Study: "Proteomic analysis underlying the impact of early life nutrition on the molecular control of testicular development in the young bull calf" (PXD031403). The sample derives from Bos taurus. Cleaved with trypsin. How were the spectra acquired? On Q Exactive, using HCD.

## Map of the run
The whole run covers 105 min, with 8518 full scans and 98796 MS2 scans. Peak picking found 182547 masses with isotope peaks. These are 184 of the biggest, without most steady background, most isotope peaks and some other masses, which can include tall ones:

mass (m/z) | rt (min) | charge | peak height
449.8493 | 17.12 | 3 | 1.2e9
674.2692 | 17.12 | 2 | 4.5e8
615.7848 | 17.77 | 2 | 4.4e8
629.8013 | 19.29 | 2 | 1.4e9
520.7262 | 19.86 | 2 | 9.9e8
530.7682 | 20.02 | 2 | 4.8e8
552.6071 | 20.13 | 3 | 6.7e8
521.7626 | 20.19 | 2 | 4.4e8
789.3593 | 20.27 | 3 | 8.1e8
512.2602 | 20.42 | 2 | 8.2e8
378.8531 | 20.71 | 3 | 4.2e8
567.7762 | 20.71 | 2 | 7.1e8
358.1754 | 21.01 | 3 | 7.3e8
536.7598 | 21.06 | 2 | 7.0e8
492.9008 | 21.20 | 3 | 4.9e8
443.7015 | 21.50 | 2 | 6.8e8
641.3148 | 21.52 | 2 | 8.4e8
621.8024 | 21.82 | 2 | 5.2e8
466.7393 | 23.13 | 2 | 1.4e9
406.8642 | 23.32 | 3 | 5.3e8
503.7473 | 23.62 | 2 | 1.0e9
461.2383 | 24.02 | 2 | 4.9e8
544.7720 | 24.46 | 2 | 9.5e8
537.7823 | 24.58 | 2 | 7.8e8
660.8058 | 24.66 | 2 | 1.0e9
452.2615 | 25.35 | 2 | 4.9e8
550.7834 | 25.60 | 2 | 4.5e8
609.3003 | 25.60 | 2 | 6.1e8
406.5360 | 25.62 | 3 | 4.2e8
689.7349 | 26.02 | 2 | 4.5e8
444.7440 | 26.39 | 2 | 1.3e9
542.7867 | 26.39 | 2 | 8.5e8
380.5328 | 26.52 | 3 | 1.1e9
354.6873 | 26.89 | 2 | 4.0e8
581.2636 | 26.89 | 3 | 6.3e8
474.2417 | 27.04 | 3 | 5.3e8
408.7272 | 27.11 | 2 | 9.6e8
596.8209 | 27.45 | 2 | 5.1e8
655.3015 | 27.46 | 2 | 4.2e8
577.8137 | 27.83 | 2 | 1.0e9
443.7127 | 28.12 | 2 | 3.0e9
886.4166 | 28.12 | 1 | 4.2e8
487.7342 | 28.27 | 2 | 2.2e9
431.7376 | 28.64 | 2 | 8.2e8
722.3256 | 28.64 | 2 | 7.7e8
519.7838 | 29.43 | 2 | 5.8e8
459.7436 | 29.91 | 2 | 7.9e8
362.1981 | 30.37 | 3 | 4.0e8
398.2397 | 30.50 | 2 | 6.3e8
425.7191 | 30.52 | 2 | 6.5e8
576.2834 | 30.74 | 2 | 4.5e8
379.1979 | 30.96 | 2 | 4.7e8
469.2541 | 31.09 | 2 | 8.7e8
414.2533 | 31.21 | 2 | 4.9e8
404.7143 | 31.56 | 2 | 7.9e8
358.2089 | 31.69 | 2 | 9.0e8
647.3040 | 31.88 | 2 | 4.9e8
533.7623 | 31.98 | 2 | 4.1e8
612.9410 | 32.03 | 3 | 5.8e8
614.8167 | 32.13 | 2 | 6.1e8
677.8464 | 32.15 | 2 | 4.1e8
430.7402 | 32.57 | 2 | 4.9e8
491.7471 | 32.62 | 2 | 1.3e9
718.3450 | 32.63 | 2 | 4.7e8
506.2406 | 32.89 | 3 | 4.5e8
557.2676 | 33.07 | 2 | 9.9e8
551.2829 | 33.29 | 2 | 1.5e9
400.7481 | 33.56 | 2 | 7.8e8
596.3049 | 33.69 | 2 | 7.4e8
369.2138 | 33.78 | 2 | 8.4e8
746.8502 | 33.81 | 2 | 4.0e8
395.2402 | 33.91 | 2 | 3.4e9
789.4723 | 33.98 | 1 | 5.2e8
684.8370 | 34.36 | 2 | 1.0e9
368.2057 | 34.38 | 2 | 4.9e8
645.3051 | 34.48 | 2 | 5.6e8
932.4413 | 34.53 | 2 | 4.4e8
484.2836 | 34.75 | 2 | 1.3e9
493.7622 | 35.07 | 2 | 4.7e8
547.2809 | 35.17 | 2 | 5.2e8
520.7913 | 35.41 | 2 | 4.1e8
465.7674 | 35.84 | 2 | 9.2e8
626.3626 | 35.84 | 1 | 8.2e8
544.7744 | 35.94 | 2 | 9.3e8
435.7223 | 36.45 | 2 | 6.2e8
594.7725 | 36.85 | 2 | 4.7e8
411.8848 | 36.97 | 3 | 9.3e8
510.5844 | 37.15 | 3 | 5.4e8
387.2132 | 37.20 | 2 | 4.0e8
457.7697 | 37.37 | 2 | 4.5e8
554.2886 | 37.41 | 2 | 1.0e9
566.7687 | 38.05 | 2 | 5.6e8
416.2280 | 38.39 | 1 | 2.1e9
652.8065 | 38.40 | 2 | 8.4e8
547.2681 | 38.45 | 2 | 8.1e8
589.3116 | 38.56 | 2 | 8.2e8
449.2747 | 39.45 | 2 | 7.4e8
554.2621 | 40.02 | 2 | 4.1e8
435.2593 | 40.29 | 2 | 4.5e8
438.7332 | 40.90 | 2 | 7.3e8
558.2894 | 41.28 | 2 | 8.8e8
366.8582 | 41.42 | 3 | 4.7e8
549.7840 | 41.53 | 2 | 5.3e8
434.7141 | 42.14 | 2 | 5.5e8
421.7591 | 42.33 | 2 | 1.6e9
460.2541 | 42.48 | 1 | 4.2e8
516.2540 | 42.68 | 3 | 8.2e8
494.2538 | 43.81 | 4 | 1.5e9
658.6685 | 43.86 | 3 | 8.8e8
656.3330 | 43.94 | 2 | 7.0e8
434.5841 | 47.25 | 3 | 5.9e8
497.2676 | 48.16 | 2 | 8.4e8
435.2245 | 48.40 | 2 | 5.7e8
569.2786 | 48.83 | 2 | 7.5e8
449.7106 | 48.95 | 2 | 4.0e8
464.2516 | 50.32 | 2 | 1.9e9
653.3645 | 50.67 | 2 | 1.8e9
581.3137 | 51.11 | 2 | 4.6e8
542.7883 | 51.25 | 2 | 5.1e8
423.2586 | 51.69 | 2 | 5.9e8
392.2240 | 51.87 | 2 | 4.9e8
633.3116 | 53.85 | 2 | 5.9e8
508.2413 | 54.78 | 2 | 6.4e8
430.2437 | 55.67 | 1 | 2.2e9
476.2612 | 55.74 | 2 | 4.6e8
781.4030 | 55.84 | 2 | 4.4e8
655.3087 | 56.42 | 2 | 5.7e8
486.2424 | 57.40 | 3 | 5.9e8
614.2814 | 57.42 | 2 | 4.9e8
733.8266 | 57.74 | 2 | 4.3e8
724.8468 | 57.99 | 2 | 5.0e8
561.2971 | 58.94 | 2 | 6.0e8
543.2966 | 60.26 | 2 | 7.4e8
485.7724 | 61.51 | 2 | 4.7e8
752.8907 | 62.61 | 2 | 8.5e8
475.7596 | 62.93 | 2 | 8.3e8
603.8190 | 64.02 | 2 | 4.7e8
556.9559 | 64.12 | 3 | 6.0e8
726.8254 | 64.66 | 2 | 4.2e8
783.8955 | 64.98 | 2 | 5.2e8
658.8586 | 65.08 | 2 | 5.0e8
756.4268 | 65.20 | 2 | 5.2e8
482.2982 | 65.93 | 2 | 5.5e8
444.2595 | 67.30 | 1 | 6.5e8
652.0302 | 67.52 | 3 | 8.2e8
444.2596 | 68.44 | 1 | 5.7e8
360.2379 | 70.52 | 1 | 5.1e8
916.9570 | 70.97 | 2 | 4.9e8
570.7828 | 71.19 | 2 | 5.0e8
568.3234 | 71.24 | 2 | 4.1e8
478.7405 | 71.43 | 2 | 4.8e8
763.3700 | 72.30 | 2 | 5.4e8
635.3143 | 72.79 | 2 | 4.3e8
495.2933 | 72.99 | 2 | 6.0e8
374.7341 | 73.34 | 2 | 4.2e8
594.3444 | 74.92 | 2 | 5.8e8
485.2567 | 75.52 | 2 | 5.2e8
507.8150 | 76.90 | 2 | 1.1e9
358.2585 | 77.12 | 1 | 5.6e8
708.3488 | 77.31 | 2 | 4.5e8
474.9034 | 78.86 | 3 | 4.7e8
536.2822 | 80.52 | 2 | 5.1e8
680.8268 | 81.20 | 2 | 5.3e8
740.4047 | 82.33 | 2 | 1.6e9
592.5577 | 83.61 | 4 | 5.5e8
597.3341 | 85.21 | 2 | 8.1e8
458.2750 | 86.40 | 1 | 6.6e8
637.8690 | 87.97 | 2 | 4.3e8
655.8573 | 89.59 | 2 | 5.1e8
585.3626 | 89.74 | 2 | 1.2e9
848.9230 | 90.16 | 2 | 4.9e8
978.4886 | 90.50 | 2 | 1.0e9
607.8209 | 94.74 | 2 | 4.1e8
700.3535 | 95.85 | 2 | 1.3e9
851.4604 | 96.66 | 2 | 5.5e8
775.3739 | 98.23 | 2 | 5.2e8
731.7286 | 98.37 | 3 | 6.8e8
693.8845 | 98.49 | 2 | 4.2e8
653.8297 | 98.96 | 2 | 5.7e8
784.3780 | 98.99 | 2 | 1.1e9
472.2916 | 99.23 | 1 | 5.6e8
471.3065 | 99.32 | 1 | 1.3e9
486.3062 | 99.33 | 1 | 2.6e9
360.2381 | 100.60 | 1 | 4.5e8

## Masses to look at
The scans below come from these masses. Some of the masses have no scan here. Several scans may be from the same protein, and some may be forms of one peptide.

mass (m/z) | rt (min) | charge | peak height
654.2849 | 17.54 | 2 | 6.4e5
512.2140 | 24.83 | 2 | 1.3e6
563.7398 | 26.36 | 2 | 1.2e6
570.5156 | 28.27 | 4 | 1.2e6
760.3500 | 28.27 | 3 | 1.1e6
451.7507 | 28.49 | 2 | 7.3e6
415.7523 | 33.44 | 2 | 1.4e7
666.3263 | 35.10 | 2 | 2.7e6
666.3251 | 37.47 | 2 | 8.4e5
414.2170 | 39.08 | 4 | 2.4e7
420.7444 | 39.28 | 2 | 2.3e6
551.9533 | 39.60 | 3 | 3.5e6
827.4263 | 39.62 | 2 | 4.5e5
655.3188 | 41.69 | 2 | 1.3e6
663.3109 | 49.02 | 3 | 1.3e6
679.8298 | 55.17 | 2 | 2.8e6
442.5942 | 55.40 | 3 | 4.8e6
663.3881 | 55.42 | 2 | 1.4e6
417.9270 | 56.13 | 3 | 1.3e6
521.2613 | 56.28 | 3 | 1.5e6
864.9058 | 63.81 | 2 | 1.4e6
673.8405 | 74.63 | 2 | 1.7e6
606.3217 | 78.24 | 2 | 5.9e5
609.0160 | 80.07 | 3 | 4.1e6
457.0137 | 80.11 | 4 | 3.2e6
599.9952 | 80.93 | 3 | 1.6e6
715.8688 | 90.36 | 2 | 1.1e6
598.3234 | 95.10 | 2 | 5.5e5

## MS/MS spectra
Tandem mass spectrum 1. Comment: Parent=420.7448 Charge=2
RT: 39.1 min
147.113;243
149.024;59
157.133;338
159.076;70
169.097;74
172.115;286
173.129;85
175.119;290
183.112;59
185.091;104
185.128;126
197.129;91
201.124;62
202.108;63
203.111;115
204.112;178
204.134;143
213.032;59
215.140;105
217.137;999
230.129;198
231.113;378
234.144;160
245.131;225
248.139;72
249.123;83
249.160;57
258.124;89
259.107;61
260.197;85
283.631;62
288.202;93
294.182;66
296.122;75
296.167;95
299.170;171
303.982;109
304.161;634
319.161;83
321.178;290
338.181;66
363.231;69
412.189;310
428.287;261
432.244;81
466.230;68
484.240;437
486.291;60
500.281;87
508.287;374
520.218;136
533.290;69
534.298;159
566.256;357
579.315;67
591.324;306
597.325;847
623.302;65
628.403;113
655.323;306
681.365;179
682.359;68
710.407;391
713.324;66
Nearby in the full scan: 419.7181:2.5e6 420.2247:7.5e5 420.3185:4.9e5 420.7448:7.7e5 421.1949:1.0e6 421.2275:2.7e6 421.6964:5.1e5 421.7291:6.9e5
Peaks accounted for: 147.11 is y1, 185.09 is a2, 260.20 is y2, 296.12 is b3-H2O, 363.23 is y7++, 428.29 is y4, 628.40 is y6
Top hit: DPTVPAIK
Conf.: good
From: Nesprin-2 (SYNE2, F1MF78)
Apparently also in the isolation window: MLIYSSK, 2+, precursor 421.23. Ions: 234.14 is y2, 245.13 is b2, 321.18 is y3, 484.24 is y4, 597.33 is y5, 710.41 is y6

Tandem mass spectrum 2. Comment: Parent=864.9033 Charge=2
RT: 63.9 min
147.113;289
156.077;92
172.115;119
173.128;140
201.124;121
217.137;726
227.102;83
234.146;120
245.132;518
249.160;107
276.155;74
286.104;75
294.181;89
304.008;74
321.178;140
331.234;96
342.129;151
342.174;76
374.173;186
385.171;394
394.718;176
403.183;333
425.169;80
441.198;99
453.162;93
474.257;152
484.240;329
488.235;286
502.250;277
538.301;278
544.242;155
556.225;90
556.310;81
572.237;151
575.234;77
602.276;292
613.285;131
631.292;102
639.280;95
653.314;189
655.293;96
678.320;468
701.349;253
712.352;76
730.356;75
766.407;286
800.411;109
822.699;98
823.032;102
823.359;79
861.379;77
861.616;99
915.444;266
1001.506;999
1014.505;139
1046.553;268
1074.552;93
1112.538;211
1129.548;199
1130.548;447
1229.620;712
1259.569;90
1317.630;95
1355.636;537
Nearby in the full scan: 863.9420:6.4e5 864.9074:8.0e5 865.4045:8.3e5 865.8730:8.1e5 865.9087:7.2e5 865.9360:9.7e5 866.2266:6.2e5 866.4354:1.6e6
Peaks accounted for: 147.11 is y1, 217.14 is a2, 245.13 is b2, 276.16 is y2, 342.13 is int PED, 374.17 is b3, 441.20 is int PEDV, 488.24 is y4, 556.23 is int PEDVD, 602.28 is y5, 655.29 is int PEDVDV, 678.32 is y12++, 701.35 is y6, 800.41 is y7, 915.44 is y8, 1014.51 is y9, 1129.55 is y10, 1355.64 is y12
Top hit: MLEPEDVDVVNPDEK
Conf.: firm
From: Nesprin-2 (SYNE2, F1MF78)

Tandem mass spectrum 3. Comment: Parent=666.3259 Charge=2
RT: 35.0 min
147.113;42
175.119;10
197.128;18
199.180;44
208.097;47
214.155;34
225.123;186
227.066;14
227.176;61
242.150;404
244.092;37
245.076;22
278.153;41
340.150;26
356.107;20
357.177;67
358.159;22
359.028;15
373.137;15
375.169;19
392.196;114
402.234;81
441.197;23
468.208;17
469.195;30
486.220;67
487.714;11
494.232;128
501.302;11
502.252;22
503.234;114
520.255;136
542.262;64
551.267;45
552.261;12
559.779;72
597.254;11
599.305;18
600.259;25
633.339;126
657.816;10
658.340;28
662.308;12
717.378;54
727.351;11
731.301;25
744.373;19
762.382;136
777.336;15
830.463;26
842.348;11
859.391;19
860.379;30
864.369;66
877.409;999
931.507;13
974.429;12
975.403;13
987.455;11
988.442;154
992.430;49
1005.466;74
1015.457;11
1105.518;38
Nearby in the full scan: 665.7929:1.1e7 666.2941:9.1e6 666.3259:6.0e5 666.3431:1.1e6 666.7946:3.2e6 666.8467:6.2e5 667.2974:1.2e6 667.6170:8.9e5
Peaks accounted for: 147.11 is y1, 402.23 is y4, 501.30 is y5, 657.82 is precursor-NH3++, 717.38 is y7, 830.46 is y8, 931.51 is y9
Top hit: N(deam)GGGNTLSEVPSAK
Conf.: fair
Not ruled out: NGGGN(deam)TLSEVPSAK, speculative
Positional isomers that this scan does not fully resolve.
From: Nesprin-2 (SYNE2, F1MF78), if the peptide is right

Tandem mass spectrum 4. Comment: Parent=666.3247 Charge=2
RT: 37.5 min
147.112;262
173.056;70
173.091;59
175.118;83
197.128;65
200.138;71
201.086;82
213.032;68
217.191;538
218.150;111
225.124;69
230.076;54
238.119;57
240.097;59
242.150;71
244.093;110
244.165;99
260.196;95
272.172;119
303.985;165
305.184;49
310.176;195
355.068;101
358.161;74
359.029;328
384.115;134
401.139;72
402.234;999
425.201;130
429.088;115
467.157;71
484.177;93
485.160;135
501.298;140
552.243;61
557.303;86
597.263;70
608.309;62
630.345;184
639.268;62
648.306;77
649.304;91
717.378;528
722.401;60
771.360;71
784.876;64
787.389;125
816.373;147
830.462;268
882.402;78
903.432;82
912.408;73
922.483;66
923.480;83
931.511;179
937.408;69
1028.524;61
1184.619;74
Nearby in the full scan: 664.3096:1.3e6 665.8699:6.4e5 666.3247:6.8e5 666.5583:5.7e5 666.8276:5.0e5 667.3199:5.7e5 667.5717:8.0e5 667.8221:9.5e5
Peaks accounted for: 147.11 is y1, 173.06 is b2, 197.13 is int VP, 200.14 is y2-H2O, 218.15 is y2, 230.08 is b3, 305.18 is y3, 384.12 is b5-NH3, 401.14 is b5, 402.23 is y4, 484.18 is b6-H2O, 485.16 is b6-NH3, 501.30 is y5, 597.26 is b7-H2O, 630.35 is y6, 717.38 is y7, 830.46 is y8, 912.41 is b10-H2O, 931.51 is y9, 1028.52 is y10-NH3
Top hit: N(deam)GGGNTLSEVPSAK
Conf.: firm
From: Nesprin-2 (SYNE2, F1MF78)

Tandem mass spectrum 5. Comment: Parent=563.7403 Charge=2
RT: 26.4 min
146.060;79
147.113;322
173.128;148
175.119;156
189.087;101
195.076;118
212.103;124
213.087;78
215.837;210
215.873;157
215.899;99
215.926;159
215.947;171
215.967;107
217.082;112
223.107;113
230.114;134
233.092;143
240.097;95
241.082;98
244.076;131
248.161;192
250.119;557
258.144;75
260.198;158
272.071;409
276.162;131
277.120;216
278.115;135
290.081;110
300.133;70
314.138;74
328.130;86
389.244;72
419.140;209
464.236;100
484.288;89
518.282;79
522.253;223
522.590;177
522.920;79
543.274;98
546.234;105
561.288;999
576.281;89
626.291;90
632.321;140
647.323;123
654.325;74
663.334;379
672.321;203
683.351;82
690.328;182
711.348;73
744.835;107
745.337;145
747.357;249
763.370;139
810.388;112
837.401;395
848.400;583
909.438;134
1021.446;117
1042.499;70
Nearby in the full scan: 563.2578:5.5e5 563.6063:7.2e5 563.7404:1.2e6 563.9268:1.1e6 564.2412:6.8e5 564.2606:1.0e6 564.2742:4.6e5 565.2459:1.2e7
Peaks accounted for: 147.11 is y1, 248.16 is y2, 272.07 is b2-H2O, 290.08 is b2, 419.14 is b3-H2O, 464.24 is y4, 543.27 is y5-H2O, 561.29 is y5, 672.32 is y6-H2O, 690.33 is y6, 837.40 is y7
Top hit: EC(cam)FEPSETK
Conf.: firm
From: Nesprin-2 (SYNE2, F1MF78)

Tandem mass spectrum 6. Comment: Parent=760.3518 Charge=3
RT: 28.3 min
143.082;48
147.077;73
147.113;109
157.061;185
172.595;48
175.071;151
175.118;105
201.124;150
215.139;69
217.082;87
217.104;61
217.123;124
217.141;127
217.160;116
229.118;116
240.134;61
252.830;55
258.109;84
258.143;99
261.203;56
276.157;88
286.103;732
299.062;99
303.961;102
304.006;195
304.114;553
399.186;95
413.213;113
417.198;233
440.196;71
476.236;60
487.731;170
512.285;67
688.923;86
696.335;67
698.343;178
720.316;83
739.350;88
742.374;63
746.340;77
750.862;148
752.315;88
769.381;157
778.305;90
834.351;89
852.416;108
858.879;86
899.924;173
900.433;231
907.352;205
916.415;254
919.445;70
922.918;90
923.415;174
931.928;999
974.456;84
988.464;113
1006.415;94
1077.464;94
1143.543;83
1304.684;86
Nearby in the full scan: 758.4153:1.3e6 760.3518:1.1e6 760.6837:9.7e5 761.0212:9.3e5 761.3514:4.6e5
Peaks accounted for: 147.08 is a2, 147.11 is y1, 157.06 is b2-H2O, 175.07 is b2, 201.12 is int EV-CO, 217.08 is int SE, 229.12 is int EV, 258.11 is int AGE, 258.14 is y2-H2O, 276.16 is y2, 286.10 is b3-H2O, 304.11 is b3, 399.19 is b4-H2O, 413.21 is y3, 417.20 is b4, 512.29 is y4, 698.34 is y6, 769.38 is y7, 852.42 is y8-CH4SO, 899.92 is y16-CH4SO++, 900.43 is y16-CH4SO++ iso1, 916.42 is y8, 922.92 is y16-H2O++, 923.42 is y16-NH3++, 931.93 is y16++, 988.46 is y17++, 1143.54 is y10
Top hit: SSELPENHNQNIM(ox)AGEVHEK
Conf.: firm
From: Nesprin-2 (SYNE2, F1MF78)

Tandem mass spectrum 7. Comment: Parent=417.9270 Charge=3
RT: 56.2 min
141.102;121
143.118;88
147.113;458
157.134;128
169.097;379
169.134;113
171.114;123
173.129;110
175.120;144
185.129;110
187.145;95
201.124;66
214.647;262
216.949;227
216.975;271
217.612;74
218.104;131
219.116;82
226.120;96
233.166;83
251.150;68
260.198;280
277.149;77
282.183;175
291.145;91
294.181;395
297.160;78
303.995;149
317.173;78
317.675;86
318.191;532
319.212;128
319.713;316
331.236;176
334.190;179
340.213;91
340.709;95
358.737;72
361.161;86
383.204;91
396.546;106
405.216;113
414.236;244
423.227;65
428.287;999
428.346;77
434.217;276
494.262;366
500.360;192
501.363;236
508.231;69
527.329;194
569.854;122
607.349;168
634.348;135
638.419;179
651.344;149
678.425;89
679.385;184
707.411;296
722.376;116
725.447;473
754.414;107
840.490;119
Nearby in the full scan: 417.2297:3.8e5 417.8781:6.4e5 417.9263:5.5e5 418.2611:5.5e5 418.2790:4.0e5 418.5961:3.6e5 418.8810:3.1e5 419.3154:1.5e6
Against scan 1, this peptide measures about 411.28 Da heavier. Shared peaks include that scan's y1, y2 and y4.
Peaks accounted for: 143.12 is a2, 147.11 is y1, 171.11 is b2, 214.65 is y4++, 260.20 is y2, 282.18 is int PAI, 331.24 is y3, 414.24 is int GLKD, 428.29 is y4, 527.33 is b5, 569.85 is y11++, 607.35 is b6-NH3, 707.41 is b7-H2O, 725.45 is y7, 840.49 is y8
Top hit: IGLKDPTVPAIK
Conf.: firm
From: Nesprin-2 (SYNE2, F1MF78)

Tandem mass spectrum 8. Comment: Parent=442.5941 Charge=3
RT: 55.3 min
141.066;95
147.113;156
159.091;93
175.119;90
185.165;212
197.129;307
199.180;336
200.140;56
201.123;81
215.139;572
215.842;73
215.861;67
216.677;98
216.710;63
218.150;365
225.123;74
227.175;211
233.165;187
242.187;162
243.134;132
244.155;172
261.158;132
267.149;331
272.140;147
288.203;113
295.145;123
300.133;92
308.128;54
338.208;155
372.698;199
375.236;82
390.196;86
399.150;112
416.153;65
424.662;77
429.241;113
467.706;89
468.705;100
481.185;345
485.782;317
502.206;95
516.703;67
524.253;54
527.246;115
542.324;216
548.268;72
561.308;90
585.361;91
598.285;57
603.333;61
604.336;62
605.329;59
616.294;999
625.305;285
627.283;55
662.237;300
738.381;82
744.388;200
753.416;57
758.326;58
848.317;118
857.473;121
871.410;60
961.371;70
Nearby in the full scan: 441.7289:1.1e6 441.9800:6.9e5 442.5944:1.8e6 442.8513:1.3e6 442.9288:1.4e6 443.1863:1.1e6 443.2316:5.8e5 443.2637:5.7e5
Peaks accounted for: 147.11 is y1, 199.18 is int II-CO, 200.14 is y2-H2O, 201.12 is y2-NH3, 215.14 is a2, 218.15 is y2, 225.12 is b2-H2O, 227.18 is int II, 242.19 is int LK, 243.13 is b2, 300.13 is y6-NH3++, 338.21 is b3-H2O, 372.70 is y7++, 390.20 is y4, 399.15 is int PEGD, 429.24 is y8++, 485.78 is y9++, 542.32 is y10++, 598.29 is y6-H2O, 616.29 is y6, 744.39 is y7, 857.47 is y8
Top hit: EIILLKPEGDAK
Conf.: firm
From: Nesprin-2 (SYNE2, F1MF78)

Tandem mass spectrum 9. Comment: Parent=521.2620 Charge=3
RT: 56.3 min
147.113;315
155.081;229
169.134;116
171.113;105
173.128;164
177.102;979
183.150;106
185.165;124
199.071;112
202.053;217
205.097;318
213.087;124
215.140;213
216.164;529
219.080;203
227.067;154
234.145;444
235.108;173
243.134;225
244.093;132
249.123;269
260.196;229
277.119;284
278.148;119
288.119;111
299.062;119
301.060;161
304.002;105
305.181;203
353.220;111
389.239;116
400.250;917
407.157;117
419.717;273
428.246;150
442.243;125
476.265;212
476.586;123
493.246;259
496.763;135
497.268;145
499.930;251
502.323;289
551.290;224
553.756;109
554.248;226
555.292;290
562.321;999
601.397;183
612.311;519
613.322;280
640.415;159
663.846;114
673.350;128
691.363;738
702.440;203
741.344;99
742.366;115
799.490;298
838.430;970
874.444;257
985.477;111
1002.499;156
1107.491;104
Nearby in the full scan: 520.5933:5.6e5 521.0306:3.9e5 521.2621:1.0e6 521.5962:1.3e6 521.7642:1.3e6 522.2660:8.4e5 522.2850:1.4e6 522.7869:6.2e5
Peaks accounted for: 147.11 is y1, 155.08 is b2-CH4SO, 219.08 is b2, 234.15 is y2, 493.25 is y8-NH3++, 499.93 is precursor-CH4SO+++, 551.29 is y9++, 663.85 is y11-NH3++, 874.44 is y7, 985.48 is y8-NH3, 1002.50 is y8
Top hit: AM(ox)ELVQNFHLESK
Conf.: firm
From: Nesprin-2 (SYNE2, F1MF78)
Apparently also in the isolation window: GFFEGSIASK, 2+, precursor 521.76. Ions: 205.10 is b2, 305.18 is y3, 562.32 is y6, 691.36 is y7, 838.43 is y8

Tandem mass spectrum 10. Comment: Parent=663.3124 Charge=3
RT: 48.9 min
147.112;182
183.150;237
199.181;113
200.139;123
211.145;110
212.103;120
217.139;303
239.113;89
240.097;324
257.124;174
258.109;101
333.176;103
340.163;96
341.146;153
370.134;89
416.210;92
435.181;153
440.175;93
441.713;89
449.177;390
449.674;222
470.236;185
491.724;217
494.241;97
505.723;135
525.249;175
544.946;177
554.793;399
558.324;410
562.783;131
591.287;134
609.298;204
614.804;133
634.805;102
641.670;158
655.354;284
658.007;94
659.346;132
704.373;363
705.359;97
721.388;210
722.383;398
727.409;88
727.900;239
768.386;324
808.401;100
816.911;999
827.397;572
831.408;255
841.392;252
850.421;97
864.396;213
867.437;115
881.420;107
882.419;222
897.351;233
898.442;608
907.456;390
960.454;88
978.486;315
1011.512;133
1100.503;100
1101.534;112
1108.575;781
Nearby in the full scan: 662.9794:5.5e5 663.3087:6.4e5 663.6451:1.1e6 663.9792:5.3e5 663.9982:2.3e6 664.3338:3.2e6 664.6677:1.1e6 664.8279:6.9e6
Peaks accounted for: 147.11 is y1, 240.10 is int AGE-H2O, 258.11 is int AGE, 440.18 is b7-H2O++, 449.18 is b7++, 505.72 is b8++, 558.32 is y5, 721.39 is y6, 850.42 is y7, 897.35 is b7, 907.46 is y8, 978.49 is y9
Top hit: C(cam)EEIHNNLAGEYPNISK
Conf.: good
From: Nesprin-2 (SYNE2, F1MF78)
Apparently also in the isolation window: QQTPPGLC(cam)PLAGNSVHADK, 3+, precursor 664.00. Ions: 257.12 is b2, 333.18 is y3, 470.24 is y4, 609.30 is b6, 722.38 is b7, 827.40 is y8, 898.44 is y9, 1108.58 is y11

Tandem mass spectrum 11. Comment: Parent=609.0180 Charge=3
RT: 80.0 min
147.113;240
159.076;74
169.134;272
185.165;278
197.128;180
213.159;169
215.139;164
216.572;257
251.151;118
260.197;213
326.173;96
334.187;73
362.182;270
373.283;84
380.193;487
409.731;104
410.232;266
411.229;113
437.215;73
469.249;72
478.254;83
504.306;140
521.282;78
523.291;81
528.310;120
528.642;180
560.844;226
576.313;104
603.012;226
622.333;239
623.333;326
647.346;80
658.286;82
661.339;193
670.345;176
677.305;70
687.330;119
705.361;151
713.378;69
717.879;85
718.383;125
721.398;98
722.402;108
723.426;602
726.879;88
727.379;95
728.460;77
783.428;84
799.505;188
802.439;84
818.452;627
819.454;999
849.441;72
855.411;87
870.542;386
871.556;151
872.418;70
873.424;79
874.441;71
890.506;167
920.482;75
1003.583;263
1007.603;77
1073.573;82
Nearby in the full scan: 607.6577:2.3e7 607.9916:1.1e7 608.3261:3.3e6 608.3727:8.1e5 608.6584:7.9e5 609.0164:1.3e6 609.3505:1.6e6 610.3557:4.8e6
Peaks accounted for: 147.11 is y1, 215.14 is a2, 251.15 is int LH, 260.20 is y2, 326.17 is int PLD, 362.18 is b3-H2O, 373.28 is y3, 380.19 is b3, 409.73 is b7++, 437.22 is int DLHA, 469.25 is b8-H2O++, 478.25 is b8++, 504.31 is y9++, 528.31 is y14+++, 528.64 is y14+++ iso1, 560.84 is y10++, 576.31 is int PLDLH, 603.01 is precursor-H2O+++, 661.34 is b12-H2O++, 670.35 is b12++, 705.36 is b6, 717.88 is b13-H2O++, 718.38 is b13-NH3++, 723.43 is y13++, 726.88 is b13++, 727.38 is b13++ iso1, 728.46 is y6, 783.43 is b14++, 799.51 is y7, 818.45 is b7, 870.54 is y8, 1007.60 is y9
Top hit: ELHPLDLHAAQNIILK
Conf.: firm
From: Nesprin-2 (SYNE2, F1MF78)

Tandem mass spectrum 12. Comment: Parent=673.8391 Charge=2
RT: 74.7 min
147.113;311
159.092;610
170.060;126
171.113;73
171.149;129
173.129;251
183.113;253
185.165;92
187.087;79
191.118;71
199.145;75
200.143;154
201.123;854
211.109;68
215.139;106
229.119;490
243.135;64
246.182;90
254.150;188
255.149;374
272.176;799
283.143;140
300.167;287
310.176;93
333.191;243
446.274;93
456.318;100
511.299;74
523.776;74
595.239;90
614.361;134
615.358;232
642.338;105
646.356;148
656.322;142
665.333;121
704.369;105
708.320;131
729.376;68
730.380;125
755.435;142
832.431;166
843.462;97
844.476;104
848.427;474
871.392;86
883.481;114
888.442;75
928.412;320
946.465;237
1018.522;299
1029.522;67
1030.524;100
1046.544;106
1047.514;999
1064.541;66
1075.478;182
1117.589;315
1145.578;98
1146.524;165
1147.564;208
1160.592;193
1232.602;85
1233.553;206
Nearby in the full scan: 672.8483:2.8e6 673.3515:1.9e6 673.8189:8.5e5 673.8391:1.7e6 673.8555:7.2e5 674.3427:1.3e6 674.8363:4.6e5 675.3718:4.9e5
Peaks accounted for: 147.11 is y1, 159.09 is imm. W, 272.18 is a2, 300.17 is b2, 333.19 is y2, 446.27 is y3, 665.33 is precursor-NH3++, 704.37 is y5, 832.43 is y6, 946.47 is y7, 1047.51 is y8, 1160.59 is y9
Top hit: WLTNQEEIWK
Conf.: firm
From: Nesprin-2 (SYNE2, F1MF78)

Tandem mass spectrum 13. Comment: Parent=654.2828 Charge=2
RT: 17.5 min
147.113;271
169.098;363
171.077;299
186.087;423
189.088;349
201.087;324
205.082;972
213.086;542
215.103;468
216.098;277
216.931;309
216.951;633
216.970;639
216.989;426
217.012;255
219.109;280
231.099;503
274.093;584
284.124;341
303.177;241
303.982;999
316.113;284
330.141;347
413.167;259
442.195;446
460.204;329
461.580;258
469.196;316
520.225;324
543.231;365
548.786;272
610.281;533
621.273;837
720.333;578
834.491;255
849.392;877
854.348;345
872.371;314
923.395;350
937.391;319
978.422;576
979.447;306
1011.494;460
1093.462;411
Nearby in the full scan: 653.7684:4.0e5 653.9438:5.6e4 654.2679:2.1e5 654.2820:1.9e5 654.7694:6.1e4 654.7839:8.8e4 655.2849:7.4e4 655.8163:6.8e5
Peaks accounted for: 147.11 is y1, 330.14 is b4, 520.23 is y4, 621.27 is y5, 849.39 is y7, 978.42 is y8
Top hit: SGGQEEVTEEDK
Conf.: firm
From: Nesprin-2 (SYNE2, F1MF78)

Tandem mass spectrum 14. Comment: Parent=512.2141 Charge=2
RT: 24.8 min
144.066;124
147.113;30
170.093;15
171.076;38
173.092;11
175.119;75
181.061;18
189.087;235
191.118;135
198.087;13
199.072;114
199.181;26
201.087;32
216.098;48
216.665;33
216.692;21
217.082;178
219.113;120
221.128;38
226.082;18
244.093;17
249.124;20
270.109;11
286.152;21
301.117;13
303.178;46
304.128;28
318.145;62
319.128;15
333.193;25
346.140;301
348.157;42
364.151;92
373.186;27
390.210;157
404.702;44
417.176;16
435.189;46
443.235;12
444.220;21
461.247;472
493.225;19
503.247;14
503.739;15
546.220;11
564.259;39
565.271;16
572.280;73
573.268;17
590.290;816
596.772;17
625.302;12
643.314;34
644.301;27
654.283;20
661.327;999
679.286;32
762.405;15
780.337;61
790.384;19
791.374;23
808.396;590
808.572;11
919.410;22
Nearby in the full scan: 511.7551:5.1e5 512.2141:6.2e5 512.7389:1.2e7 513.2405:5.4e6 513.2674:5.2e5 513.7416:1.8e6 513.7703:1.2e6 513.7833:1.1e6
Peaks accounted for: 147.11 is y1, 216.10 is a2, 226.08 is b2-H2O, 244.09 is b2, 333.19 is y2, 493.23 is y3, 564.26 is y4, 679.29 is y5, 780.34 is y6
Top hit: NETDAC(cam)WK
Conf.: good
From: Nesprin-2 (SYNE2, F1MF78)
Apparently also in the isolation window: DTFAEASQR, 2+, precursor 512.74. Ions: 175.12 is y1, 217.08 is b2, 303.18 is y2, 364.15 is b3, 390.21 is y3, 435.19 is b4, 461.25 is y4, 590.29 is y5, 661.33 is y6, 808.40 is y7

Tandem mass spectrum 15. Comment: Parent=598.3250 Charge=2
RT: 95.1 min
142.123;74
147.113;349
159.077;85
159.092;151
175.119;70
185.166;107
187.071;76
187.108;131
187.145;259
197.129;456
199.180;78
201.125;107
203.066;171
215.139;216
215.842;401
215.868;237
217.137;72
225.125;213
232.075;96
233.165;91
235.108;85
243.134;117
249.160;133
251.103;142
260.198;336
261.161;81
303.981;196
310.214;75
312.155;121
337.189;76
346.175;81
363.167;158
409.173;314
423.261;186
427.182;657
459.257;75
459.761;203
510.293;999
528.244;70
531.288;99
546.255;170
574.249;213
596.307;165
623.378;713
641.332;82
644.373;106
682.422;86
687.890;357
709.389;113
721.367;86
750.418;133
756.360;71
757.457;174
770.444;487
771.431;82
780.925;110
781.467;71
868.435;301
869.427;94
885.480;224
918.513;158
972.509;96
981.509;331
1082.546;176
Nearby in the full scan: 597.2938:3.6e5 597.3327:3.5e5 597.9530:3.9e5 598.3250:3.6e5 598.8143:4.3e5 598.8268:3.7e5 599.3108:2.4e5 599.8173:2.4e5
Peaks accounted for: 147.11 is y1, 187.15 is a2, 197.13 is b2-H2O, 215.14 is b2, 310.21 is b3-H2O, 721.37 is y6, 868.44 is y7, 981.51 is y8, 1082.55 is y9
Top hit: ITLFQSLMDK
Conf.: firm
From: Nesprin-2 (SYNE2, F1MF78)

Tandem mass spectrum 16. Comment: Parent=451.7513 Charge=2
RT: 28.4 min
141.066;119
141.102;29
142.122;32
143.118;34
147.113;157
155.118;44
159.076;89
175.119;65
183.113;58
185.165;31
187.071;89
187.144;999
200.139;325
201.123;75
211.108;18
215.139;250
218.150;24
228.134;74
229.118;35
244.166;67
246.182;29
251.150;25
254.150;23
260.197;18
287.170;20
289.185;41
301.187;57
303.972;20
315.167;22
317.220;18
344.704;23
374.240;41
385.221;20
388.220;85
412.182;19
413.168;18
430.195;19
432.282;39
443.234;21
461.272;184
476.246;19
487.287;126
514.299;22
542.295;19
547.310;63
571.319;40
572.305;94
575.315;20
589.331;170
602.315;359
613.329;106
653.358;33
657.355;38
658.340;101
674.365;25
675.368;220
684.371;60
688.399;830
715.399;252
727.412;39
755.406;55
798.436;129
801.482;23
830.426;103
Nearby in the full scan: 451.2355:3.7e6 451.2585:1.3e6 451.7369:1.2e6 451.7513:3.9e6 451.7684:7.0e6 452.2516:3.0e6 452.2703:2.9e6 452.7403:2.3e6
Peaks accounted for: 147.11 is y1, 200.14 is a2, 211.11 is b2-NH3, 228.13 is b2, 246.18 is y2, 432.28 is y4, 443.23 is precursor-NH3++, 547.31 is y5, 657.36 is y6-H2O, 658.34 is y6-NH3, 675.37 is y6
Top hit: NIQDSVVK
Conf.: firm
From: Nesprin-2 (SYNE2, F1MF78)

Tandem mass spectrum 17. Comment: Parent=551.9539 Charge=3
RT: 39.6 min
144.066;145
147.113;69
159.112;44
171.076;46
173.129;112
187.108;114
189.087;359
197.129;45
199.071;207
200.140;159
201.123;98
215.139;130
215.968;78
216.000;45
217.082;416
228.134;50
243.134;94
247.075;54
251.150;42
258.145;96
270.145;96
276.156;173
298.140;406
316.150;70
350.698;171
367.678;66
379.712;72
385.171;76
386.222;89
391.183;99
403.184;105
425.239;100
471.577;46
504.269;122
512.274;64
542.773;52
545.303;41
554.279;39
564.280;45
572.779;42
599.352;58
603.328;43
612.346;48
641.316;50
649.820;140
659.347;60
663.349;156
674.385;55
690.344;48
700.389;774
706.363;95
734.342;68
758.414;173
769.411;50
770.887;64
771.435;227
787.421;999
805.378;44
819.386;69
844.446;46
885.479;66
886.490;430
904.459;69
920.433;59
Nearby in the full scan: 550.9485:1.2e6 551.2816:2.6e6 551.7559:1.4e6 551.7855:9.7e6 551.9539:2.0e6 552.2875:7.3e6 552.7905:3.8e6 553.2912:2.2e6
Peaks accounted for: 147.11 is y1, 215.14 is a2, 243.13 is b2, 258.15 is y2-H2O, 276.16 is y2, 572.78 is y9-NH3++, 603.33 is b5-H2O, 649.82 is y10++, 690.34 is y5, 706.36 is y11++, 770.89 is y12++, 819.39 is y6, 920.43 is y7
Top hit: LELHQLTEEEREK
Conf.: good
From: Nesprin-2 (SYNE2, F1MF78)

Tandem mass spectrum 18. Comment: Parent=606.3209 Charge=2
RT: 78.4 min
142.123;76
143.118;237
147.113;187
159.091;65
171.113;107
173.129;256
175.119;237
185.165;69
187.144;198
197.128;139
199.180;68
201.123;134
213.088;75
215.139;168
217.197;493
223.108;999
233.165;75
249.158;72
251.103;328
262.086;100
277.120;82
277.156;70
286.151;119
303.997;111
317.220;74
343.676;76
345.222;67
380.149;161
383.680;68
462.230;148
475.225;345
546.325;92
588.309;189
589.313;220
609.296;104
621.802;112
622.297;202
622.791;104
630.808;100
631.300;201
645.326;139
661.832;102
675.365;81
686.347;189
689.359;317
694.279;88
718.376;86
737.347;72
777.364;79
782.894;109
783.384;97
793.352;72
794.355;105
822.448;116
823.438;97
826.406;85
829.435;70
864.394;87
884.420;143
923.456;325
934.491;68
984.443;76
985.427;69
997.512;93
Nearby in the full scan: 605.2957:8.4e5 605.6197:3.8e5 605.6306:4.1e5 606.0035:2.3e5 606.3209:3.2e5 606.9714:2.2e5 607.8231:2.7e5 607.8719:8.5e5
Compared with scan 15, this peptide measures about 15.99 Da heavier. The peaks in common include scan 15's b2 and y1. Moved by the same mass: that scan's y6 to 737.35, y7 to 884.42, y8 to 997.51.
Peaks accounted for: 147.11 is y1, 187.14 is a2, 197.13 is b2-H2O, 215.14 is b2, 609.30 is y5, 737.35 is y6, 884.42 is y7, 997.51 is y8
Top hit: ITLFQSLM(ox)DK
Conf.: good
From: Nesprin-2 (SYNE2, F1MF78)
Apparently also in the isolation window: DSGRDYVAQFEASALGK, 3+, precursor 605.30. Ions: 317.22 is y3, 546.33 is y6, 675.37 is y7, 694.28 is b6, 793.35 is b7

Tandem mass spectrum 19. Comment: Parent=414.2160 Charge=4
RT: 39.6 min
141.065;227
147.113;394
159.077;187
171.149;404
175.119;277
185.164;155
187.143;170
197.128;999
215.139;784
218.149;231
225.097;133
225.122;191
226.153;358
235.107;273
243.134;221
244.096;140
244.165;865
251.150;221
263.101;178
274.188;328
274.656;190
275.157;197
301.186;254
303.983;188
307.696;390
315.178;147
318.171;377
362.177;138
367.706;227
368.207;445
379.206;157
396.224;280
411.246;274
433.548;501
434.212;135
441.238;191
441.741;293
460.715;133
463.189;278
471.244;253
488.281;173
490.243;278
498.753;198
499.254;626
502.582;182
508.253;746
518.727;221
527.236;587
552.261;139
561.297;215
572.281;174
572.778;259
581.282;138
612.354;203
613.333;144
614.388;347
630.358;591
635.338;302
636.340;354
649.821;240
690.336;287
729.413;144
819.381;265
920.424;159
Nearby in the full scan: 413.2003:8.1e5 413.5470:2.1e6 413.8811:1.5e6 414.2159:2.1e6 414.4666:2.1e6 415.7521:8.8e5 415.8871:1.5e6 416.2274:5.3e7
The same neutral mass as scan 17, in a different charge state and at about the same time. The peaks in common include scan 17's b2, y1, y5, y6, y7 and y10++.
Peaks accounted for: 147.11 is y1, 215.14 is a2, 225.12 is b2-H2O, 243.13 is b2, 379.21 is int LHQ, 433.55 is y10+++, 460.72 is y7++, 471.24 is y11+++, 508.25 is y8-H2O++, 561.30 is y4, 572.28 is y9-H2O++, 572.78 is y9-NH3++, 581.28 is y9++, 649.82 is y10++, 690.34 is y5, 819.38 is y6, 920.42 is y7
Top hit: LELHQLTEEEREK
Conf.: firm
From: Nesprin-2 (SYNE2, F1MF78)

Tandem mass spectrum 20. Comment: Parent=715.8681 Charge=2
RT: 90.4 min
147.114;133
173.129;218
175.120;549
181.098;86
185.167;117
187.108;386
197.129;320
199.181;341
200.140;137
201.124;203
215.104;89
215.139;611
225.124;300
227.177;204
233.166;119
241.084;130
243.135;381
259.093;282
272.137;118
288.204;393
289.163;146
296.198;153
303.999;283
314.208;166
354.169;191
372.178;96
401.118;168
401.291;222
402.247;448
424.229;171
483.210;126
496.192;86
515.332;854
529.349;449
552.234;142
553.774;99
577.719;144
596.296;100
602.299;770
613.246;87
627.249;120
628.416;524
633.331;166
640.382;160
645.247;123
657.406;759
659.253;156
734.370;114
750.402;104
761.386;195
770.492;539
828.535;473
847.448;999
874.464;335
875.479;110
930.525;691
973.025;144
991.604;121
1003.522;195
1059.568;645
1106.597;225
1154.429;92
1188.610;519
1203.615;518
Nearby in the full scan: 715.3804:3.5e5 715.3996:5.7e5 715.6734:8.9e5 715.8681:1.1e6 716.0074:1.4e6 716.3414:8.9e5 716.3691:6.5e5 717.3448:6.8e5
Peaks accounted for: 175.12 is y1, 215.14 is a2, 225.12 is b2-H2O, 243.14 is b2, 288.20 is y2, 354.17 is b3-H2O, 372.18 is b3, 401.29 is y3, 483.21 is b4-H2O, 529.35 is y4, 640.38 is y5-NH3, 657.41 is y5, 770.49 is y6, 930.53 is y7, 1059.57 is y8, 1188.61 is y9
Top hit: ELEEC(cam)LQQLLR
Conf.: firm
From: Nesprin-2 (SYNE2, F1MF78)

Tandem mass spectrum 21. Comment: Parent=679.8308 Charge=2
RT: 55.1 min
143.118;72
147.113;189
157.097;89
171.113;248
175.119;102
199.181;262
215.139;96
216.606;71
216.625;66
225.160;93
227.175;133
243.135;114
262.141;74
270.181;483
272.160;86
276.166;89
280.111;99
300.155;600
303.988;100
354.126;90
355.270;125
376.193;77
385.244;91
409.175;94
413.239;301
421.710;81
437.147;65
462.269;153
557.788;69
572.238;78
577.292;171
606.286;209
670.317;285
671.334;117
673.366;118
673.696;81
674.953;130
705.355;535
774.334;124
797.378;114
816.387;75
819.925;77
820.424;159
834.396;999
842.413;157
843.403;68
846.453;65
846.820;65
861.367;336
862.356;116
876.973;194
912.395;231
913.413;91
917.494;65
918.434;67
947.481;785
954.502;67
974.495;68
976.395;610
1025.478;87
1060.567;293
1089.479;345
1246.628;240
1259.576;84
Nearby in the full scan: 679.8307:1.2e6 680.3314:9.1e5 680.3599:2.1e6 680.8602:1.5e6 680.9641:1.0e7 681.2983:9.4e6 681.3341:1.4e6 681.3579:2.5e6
Peaks accounted for: 147.11 is y1, 157.10 is b2, 262.14 is y2, 270.18 is b3, 409.18 is y3, 572.24 is y4, 774.33 is y6, 861.37 is y7, 912.40 is y8-CH4SO, 976.40 is y8, 1025.48 is y9-CH4SO, 1089.48 is y9, 1259.58 is y11
Top hit: VGLLDSTTYM(ox)DK
Conf.: firm
From: Nesprin-2 (SYNE2, F1MF78)

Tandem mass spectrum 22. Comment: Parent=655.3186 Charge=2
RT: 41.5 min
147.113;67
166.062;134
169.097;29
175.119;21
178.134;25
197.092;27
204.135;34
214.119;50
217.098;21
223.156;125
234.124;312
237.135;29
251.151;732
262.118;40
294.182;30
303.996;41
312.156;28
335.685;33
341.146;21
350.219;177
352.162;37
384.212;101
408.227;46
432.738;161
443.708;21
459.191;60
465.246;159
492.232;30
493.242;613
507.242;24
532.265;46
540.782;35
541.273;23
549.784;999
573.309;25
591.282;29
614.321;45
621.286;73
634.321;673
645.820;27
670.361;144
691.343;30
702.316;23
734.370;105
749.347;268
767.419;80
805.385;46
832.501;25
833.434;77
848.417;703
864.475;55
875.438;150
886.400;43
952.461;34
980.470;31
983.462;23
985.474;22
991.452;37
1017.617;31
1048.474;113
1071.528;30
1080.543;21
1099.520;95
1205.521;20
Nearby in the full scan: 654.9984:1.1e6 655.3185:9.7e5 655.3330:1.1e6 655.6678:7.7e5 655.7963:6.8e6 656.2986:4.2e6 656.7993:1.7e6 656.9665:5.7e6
Peaks accounted for: 147.11 is y1, 204.14 is y2, 312.16 is b3-H2O, 459.19 is b4-H2O, 507.24 is y5, 621.29 is y6, 734.37 is y7, 833.43 is y8, 980.47 is y9
Top hit: ESLM(ox)VLNSSEGK
Conf.: good
From: Nesprin-2 (SYNE2, F1MF78)
Apparently also in the isolation window: VNPFRPGDSEPPPAAGAQR, 3+, precursor 655.00. Ions: 175.12 is y1, 214.12 is b2, 573.31 is y6, 670.36 is y7, 767.42 is y8, 864.48 is y9, 1080.54 is y11, 1099.52 is b10

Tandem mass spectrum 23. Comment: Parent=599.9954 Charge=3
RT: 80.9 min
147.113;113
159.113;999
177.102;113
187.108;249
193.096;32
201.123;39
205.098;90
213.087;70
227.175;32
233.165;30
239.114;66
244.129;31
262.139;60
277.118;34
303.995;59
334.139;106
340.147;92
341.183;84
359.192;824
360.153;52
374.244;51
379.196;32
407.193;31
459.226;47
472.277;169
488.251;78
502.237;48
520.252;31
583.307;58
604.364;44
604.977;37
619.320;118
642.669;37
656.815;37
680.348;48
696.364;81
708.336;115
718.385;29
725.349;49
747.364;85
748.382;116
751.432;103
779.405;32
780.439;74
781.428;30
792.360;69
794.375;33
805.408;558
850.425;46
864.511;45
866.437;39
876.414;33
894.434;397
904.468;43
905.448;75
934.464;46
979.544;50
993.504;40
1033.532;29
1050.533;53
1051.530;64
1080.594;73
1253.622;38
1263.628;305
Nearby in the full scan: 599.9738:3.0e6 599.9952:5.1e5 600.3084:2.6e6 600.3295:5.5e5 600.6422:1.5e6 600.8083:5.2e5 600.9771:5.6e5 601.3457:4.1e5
Peaks accounted for: 147.11 is y1, 239.11 is b2, 502.24 is b5-H2O, 520.25 is b5, 604.36 is y5, 619.32 is b6, 718.39 is b7, 751.43 is y6, 780.44 is y14++, 864.51 is y7, 934.46 is b9, 979.54 is y8, 1080.59 is y9
Top hit: HTPPSVVTDLFTDIKK
Conf.: good
From: Nesprin-2 (SYNE2, F1MF78)

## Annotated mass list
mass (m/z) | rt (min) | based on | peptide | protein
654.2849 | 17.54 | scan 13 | SGGQEEVTEEDK | SYNE2
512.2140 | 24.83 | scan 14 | NETDAC(cam)WK | SYNE2
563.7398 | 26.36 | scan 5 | EC(cam)FEPSETK | SYNE2
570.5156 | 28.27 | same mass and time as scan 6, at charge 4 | SSELPENHNQNIM(ox)AGEVHEK | SYNE2
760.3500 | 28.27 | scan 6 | SSELPENHNQNIM(ox)AGEVHEK | SYNE2
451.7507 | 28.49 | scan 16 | NIQDSVVK | SYNE2
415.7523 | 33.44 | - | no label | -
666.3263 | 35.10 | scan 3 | N(deam)GGGNTLSEVPSAK (uncertain) | SYNE2, if the peptide is right
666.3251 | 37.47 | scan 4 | N(deam)GGGNTLSEVPSAK | SYNE2
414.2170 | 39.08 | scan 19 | LELHQLTEEEREK | SYNE2
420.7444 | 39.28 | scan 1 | DPTVPAIK | SYNE2
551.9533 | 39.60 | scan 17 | LELHQLTEEEREK | SYNE2
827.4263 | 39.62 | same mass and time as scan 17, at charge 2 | LELHQLTEEEREK | SYNE2
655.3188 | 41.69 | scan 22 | ESLM(ox)VLNSSEGK | SYNE2
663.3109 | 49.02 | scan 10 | C(cam)EEIHNNLAGEYPNISK | SYNE2
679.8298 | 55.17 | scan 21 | VGLLDSTTYM(ox)DK | SYNE2
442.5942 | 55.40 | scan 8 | EIILLKPEGDAK | SYNE2
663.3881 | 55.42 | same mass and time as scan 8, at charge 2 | EIILLKPEGDAK | SYNE2
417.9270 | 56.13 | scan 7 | IGLKDPTVPAIK | SYNE2
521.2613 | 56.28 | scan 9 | AM(ox)ELVQNFHLESK | SYNE2
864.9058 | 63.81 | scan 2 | MLEPEDVDVVNPDEK | SYNE2
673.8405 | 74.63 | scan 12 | WLTNQEEIWK | SYNE2
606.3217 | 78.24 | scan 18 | ITLFQSLM(ox)DK | SYNE2
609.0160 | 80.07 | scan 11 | ELHPLDLHAAQNIILK | SYNE2
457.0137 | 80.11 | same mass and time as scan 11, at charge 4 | ELHPLDLHAAQNIILK | SYNE2
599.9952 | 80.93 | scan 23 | HTPPSVVTDLFTDIKK | SYNE2
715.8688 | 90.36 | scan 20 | ELEEC(cam)LQQLLR | SYNE2
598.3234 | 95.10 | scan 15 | ITLFQSLMDK | SYNE2

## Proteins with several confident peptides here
- Scans 1, 2, 4, 5, 6, 7, 8, 9, 10, 11, 12, 13, 14, 15, 16, 17, 18, 19, 20, 21, 22 and 23: 20 peptides of Nesprin-2 (SYNE2, F1MF78). These scans cover residues 48-63, 258-272, 427-436, 542-558, 705-724, 1063-1076, 1086-1098, 1171-1178, 1270-1277, 1295-1310, 1422-1433, 1459-1470, 1675-1687, 1866-1874, 1943-1953, 1964-1973, 2068-2079, 2091-2102 and 2554-2565 of its 6920 residues. Scan 3 may belong here too.